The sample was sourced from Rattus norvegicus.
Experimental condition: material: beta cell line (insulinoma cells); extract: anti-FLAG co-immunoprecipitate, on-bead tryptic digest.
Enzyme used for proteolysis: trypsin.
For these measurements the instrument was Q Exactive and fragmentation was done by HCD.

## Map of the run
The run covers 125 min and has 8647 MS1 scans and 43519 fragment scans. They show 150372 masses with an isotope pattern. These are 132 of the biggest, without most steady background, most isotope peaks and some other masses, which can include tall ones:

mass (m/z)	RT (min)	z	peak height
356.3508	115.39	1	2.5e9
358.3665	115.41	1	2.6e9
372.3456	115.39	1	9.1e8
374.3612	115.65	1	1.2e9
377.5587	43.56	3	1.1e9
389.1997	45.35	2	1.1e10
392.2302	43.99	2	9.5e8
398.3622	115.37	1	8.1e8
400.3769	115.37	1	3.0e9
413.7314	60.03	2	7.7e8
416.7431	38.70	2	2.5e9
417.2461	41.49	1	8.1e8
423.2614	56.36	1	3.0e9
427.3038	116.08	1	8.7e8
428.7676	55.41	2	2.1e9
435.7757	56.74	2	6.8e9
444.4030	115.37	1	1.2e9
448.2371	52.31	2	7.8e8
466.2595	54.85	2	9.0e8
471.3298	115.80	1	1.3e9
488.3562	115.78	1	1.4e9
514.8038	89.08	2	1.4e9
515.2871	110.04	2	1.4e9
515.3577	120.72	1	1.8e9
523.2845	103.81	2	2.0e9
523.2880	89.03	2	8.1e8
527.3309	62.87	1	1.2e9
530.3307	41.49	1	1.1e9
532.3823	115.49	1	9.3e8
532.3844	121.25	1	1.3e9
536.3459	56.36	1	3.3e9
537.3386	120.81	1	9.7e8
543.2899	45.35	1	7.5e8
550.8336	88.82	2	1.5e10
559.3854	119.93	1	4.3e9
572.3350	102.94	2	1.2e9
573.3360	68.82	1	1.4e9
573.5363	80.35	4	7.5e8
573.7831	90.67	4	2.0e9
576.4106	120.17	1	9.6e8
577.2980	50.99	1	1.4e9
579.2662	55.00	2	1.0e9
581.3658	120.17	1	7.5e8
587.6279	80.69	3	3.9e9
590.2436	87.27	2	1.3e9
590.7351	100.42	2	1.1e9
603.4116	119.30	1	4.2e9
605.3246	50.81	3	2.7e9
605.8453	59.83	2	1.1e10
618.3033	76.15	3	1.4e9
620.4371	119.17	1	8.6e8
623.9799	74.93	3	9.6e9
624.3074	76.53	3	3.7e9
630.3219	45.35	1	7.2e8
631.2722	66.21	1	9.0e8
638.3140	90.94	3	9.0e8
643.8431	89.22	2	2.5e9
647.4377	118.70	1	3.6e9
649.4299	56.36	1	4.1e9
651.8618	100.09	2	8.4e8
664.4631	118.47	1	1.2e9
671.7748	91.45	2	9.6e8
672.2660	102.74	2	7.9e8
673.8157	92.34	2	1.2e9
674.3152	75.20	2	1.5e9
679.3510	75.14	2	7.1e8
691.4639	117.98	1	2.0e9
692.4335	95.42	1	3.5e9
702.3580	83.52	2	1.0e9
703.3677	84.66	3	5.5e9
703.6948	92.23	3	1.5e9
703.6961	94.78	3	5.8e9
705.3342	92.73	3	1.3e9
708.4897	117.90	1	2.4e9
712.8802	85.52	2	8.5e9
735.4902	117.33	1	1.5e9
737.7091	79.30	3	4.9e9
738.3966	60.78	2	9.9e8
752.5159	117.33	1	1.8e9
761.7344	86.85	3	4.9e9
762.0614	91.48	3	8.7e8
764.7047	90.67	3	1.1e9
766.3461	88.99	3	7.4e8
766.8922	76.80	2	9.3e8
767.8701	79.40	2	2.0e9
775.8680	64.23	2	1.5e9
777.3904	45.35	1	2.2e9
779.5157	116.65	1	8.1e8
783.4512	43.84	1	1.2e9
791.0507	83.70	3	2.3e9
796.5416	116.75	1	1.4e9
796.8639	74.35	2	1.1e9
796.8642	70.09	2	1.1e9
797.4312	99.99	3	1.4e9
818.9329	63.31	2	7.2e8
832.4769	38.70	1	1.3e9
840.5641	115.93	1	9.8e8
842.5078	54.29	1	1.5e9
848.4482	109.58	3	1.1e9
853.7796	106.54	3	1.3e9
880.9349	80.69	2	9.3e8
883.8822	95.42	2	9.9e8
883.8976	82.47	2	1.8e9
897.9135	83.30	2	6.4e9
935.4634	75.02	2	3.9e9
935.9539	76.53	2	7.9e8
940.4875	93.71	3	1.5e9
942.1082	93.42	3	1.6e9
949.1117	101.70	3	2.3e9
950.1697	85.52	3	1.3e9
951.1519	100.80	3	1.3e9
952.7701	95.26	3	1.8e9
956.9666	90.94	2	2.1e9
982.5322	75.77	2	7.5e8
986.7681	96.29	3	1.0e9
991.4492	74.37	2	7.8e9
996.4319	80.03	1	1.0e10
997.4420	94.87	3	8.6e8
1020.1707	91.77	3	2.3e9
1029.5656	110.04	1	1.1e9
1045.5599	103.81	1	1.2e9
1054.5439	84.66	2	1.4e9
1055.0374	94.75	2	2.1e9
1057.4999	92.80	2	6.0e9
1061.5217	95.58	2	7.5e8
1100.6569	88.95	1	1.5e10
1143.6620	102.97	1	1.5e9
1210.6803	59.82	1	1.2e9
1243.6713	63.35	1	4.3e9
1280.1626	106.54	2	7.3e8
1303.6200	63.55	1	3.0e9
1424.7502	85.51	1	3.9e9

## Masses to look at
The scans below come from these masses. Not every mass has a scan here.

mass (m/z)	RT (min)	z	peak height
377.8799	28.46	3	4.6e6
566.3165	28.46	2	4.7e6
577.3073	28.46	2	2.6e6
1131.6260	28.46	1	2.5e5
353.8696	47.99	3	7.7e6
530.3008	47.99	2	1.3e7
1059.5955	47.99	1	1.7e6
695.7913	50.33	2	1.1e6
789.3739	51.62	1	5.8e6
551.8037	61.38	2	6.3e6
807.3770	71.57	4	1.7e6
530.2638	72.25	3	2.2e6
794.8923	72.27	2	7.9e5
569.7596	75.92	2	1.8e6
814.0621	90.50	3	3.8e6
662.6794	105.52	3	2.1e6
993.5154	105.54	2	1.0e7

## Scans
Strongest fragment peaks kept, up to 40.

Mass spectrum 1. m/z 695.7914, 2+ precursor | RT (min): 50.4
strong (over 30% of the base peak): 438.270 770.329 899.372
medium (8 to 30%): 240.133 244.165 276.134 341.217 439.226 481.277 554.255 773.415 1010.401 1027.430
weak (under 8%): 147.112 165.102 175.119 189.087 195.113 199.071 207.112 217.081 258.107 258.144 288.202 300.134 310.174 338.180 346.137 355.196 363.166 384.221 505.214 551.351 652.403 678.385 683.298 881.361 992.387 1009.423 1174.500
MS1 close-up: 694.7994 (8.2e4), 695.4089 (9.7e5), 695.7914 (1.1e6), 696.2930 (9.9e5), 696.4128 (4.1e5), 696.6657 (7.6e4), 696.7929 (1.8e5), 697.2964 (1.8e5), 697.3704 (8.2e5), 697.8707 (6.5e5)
Candidate peptides:
1. ESFQESEDTYR	0.99
Interpreted peaks:
175.119: y1
189.087: a2
199.071: b2-H2O
217.081: b2
258.107: internal QE
276.134: internal FQ
338.180: y2
346.137: b3-H2O
363.166: internal SFQ
439.226: y3
505.214: y8-H2O(2+)
554.255: y4
683.298: y5
770.329: y6
881.361: y7-H2O
899.372: y7
1009.423: y8-H2O
1010.401: y8-NH3
1027.430: y8
1174.500: y9

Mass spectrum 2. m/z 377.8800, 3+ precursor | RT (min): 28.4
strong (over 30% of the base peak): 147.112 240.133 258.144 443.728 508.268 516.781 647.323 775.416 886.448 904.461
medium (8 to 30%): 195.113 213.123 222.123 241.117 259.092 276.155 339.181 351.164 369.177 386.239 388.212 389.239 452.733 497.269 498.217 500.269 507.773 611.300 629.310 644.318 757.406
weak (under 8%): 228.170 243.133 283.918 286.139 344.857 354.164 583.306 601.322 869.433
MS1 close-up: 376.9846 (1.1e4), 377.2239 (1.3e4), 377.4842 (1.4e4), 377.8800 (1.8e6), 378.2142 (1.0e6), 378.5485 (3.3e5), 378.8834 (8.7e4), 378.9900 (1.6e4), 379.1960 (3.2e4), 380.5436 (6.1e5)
Candidate peptides:
1. VKEKEELEK	0.99
Interpreted peaks:
147.112: y1
228.170: b2
243.133: internal EL
258.144: y2-H2O
259.092: internal EE
276.155: y2
344.857: y8(3+)
386.239: internal KEK
388.212: y6(2+)
389.239: y3
443.728: y7-H2O(2+)
452.733: y7(2+)
500.269: y4-H2O
507.773: y8-H2O(2+)
508.268: y8-NH3(2+)
516.781: y8(2+)
629.310: y5-H2O
647.323: y5
757.406: y6-H2O
775.416: y6
886.448: y7-H2O
904.461: y7

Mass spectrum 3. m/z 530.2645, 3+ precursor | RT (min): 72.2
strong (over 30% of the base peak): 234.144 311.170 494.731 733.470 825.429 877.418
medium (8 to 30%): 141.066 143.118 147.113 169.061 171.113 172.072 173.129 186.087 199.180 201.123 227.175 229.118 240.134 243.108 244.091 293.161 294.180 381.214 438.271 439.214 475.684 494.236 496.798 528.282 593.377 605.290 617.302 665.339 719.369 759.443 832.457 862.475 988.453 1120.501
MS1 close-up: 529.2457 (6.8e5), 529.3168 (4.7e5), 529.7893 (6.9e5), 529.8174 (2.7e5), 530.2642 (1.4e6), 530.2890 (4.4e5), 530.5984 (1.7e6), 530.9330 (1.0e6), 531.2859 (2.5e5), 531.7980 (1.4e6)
Candidate peptides:
1. ANGILDQPDHFSFK	0.99
Interpreted peaks:
143.118: internal GI-CO
147.113: y1
169.061: b2-NH3
171.113: internal GI
172.072: internal NG
186.087: b2
199.180: internal IL-CO
201.123: internal LD-CO
227.175: internal IL
229.118: internal LD
243.108: b3
244.091: internal DQ
294.180: y2
381.214: y3
439.214: y7(2+)
494.236: y8-H2O(2+)
494.731: y8-NH3(2+)
528.282: y4
617.302: y10(2+)
665.339: y5
877.418: y7
988.453: y8-NH3
1120.501: y9

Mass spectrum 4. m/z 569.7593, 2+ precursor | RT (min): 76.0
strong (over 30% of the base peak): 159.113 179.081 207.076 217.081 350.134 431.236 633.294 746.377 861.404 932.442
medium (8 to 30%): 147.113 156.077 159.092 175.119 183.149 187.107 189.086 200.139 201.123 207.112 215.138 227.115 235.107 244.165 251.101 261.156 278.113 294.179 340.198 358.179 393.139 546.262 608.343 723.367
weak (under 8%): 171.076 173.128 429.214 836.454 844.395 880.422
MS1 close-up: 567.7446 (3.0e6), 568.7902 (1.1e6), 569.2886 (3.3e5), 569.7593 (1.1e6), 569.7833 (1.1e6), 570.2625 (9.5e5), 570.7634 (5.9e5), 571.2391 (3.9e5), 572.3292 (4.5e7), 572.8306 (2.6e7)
Candidate peptides:
1. [Carbamyl]-YADLSDAANR	0.85
2. none of these	0.15
Interpreted peaks:
173.128: internal LS-CO
175.119: y1
179.081: a1
201.123: internal LS
207.076: b1
278.113: b2
393.139: b3
431.236: y4
546.262: y5
633.294: y6
746.377: y7
861.404: y8
932.442: y9

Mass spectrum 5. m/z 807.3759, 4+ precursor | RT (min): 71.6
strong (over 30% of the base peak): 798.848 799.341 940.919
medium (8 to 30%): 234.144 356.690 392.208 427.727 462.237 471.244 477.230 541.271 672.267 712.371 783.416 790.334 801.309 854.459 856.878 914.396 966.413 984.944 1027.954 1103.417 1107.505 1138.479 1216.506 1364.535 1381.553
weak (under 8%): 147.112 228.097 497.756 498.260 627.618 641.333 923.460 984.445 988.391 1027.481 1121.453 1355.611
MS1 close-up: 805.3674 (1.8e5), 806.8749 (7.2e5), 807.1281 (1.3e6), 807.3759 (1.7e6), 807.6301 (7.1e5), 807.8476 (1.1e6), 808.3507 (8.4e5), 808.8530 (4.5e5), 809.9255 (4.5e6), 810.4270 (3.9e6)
Candidate peptides:
1. RPAASSAAAASASASSPAGGGGEAQELLEHCGVCR	0.60
2. none of these	0.40
Interpreted peaks:
356.690: b8(2+)
392.208: b9(2+)
427.727: b10(2+)
462.237: b11-H2O(2+)
471.244: b11(2+)
497.756: b12-H2O(2+)
498.260: b12-H2O(2+)+i
541.271: b13-H2O(2+)
641.333: b7
712.371: b8
783.416: b9
854.459: b10
923.460: b11-H2O

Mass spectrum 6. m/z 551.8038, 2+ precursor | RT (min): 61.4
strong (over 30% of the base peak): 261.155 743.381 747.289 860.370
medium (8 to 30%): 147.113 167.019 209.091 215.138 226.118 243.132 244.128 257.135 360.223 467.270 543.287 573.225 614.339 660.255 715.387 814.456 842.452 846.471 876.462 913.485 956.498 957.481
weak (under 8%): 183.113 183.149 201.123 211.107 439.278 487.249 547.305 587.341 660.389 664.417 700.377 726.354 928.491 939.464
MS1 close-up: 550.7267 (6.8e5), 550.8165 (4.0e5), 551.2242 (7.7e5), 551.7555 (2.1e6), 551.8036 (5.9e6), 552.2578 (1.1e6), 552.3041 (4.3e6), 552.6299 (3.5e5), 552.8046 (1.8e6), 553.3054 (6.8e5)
Candidate peptides:
1. [Carbamyl]-GRPIFEVNK	0.85
2. none of these	0.15
Interpreted peaks:
147.113: y1
244.128: y2-NH3
257.135: b2
261.155: y2
360.223: y3
439.278: a4
467.270: b4
543.287: precursor-NH3(2+)
614.339: b5
715.387: a6
726.354: b6-NH3
743.381: b6
814.456: a7
842.452: b7
846.471: y7
928.491: a8
939.464: b8-NH3
956.498: b8

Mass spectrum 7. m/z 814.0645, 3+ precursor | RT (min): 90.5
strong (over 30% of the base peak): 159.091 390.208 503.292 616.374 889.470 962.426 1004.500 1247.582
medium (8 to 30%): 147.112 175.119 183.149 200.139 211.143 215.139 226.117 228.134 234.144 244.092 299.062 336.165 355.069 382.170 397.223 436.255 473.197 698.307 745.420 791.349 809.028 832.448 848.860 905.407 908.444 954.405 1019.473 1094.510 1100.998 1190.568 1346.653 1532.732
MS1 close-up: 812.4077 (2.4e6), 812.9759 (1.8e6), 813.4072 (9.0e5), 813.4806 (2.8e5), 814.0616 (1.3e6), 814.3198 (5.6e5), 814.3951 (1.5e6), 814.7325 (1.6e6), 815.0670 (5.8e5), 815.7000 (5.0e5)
Candidate peptides:
1. SAGGEAPQPLWVGGEDGSELISQR	0.99
Interpreted peaks:
159.091: immonium W
175.119: y1
183.149: internal PL-CO
211.143: internal PL
226.117: internal PQ
244.092: internal GGE
390.208: y3
397.223: internal PLW
436.255: internal PQPL
473.197: b6
503.292: y4
616.374: y5
698.307: b8
745.420: y6
832.448: y7
889.470: y8
908.444: b10
1004.500: y9
1094.510: b11
1190.568: y11
1247.582: y12
1346.653: y13
1532.732: y14

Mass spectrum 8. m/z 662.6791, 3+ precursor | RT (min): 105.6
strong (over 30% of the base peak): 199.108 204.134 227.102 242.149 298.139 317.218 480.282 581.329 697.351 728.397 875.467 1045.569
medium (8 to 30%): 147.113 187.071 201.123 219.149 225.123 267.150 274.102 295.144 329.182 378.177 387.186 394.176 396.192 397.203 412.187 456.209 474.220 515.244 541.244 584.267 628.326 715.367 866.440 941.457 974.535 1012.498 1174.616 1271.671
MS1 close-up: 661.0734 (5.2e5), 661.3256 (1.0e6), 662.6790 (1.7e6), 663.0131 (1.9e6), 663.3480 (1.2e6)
Candidate peptides:
1. LQSGELSPEAVFFTYLGK	0.99
Interpreted peaks:
147.113: y1
187.071: internal GE
199.108: internal PE-CO
201.123: internal LS
204.134: y2
225.123: b2-NH3
227.102: internal PE
242.149: b2
267.150: internal FF-CO
274.102: internal SGE
295.144: internal FF
298.139: internal PEA
317.218: y3
329.182: b3
387.186: internal SGEL
394.176: internal FTY-H2O
396.192: internal FFT
412.187: internal FTY
480.282: y4
515.244: b5
581.329: y5
628.326: b6
697.351: b7-H2O
715.367: b7
728.397: y6
875.467: y7
941.457: b9
974.535: y8
1012.498: b10
1045.569: y9
1174.616: y10
1271.671: y11

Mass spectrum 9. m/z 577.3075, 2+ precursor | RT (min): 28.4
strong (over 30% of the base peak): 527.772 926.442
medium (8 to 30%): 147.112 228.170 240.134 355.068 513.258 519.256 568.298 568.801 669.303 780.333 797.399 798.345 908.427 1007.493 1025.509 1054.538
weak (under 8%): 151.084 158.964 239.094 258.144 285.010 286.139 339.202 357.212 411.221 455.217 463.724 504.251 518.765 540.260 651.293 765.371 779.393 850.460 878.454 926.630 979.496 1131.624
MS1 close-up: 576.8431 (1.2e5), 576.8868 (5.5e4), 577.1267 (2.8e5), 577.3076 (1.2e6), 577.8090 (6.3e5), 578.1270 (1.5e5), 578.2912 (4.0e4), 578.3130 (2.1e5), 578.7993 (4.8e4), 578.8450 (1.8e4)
Relative to scan 2, the neutral mass is about 21.98 Da heavier. Shared peaks include that scan's b2 and y1. Shifted by that mass, divided by the ion's charge: scan 2's y5 to 669.303, y6 to 797.399, y7 to 926.442, y7(2+) to 463.724, y8(2+) to 527.772.
Candidate peptides:
1. VKEKEELEK with a sodium ion in place of a proton (+21.982 Da) (unlocalised)	0.90
Interpreted peaks:
147.112: y1
228.170: b2
258.144: y2-H2O
339.202: b3-H2O
357.212: b3
463.724: y7(2+)
504.251: b8(2+)
518.765: y8-H2O(2+)
519.256: y8-NH3(2+)
527.772: y8(2+)
540.260: y4
568.298: precursor-H2O(2+)
568.801: precursor-H2O(2+)+i
651.293: y5-H2O
669.303: y5
765.371: b6
779.393: y6-H2O
797.399: y6
850.460: a7
878.454: b7
908.427: y7-H2O
926.442: y7
979.496: a8
1007.493: b8
1054.538: y8

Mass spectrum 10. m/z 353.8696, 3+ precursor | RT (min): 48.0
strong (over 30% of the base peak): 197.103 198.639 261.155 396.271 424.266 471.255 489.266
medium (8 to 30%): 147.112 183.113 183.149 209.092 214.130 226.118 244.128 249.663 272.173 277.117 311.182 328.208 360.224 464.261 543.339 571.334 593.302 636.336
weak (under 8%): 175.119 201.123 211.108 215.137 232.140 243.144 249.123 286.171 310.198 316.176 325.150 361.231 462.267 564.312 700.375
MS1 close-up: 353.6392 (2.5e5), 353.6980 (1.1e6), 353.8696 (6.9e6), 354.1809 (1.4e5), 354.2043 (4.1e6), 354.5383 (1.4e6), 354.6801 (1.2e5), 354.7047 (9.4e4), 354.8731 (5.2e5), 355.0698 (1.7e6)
Compared with scan 6, this peptide measures about 43.01 Da lighter. Shared peaks include that scan's y1, y2 and y3. Moved by the same mass: scan 6's b2 to 214.130, b4 to 424.266, b5 to 571.334, b6 to 700.375.
Candidate peptides:
1. GRPIFEVNK	0.99
Interpreted peaks:
147.112: y1
197.103: b2-NH3
214.130: b2
243.144: y2-H2O
244.128: y2-NH3
249.123: internal FE-CO
261.155: y2
277.117: internal FE
286.171: b5(2+)
311.182: b3
360.224: y3
396.271: a4
424.266: b4
471.255: y4-H2O
489.266: y4
543.339: a5
571.334: b5
636.336: y5
700.375: b6

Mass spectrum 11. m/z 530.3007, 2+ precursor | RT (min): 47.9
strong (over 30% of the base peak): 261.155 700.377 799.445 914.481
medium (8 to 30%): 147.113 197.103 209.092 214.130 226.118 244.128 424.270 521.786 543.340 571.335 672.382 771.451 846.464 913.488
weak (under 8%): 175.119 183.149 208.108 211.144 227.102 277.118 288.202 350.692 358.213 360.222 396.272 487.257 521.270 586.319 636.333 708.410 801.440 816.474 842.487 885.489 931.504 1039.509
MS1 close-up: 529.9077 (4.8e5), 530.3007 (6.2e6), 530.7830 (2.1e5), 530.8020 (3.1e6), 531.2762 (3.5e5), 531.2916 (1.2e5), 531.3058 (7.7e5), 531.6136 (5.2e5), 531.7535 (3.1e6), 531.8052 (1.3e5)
The same neutral mass as scan 10, at another charge and at about the same time. The peaks in common include that scan's b2, b4, b5, b6, y1, y2, y3 and y5.
Candidate peptides:
1. GRPIFEVNK	0.99
Interpreted peaks:
147.113: y1
183.149: internal PI-CO
197.103: b2-NH3
211.144: internal PI
214.130: b2
244.128: y2-NH3
261.155: y2
277.118: internal FE
350.692: b6(2+)
358.213: internal PIF
360.222: y3
396.272: a4
424.270: b4
487.257: internal PIFE
521.786: precursor-NH3(2+)
543.340: a5
571.335: b5
586.319: internal PIFEV
636.333: y5
672.382: a6
700.377: b6
771.451: a7
799.445: b7
846.464: y7
885.489: a8
913.488: b8

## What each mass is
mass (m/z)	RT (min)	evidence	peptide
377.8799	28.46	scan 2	VKEKEELEK
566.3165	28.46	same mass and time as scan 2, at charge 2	VKEKEELEK
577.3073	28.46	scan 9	VKEKEELEK with a sodium ion in place of a proton (+21.982 Da); the site is not settled
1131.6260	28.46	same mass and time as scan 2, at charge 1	VKEKEELEK
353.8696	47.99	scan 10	GRPIFEVNK
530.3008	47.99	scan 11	GRPIFEVNK
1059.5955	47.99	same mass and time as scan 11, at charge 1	GRPIFEVNK
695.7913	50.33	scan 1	ESFQESEDTYR
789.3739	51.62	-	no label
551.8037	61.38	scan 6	[Carbamyl]-GRPIFEVNK
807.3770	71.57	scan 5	RPAASSAAAASASASSPAGGGGEAQELLEHCGVCR (uncertain)
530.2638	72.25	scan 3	ANGILDQPDHFSFK
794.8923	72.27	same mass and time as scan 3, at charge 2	ANGILDQPDHFSFK
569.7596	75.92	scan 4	[Carbamyl]-YADLSDAANR
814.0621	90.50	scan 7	SAGGEAPQPLWVGGEDGSELISQR
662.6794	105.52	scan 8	LQSGELSPEAVFFTYLGK
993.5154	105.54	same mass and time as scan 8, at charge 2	LQSGELSPEAVFFTYLGK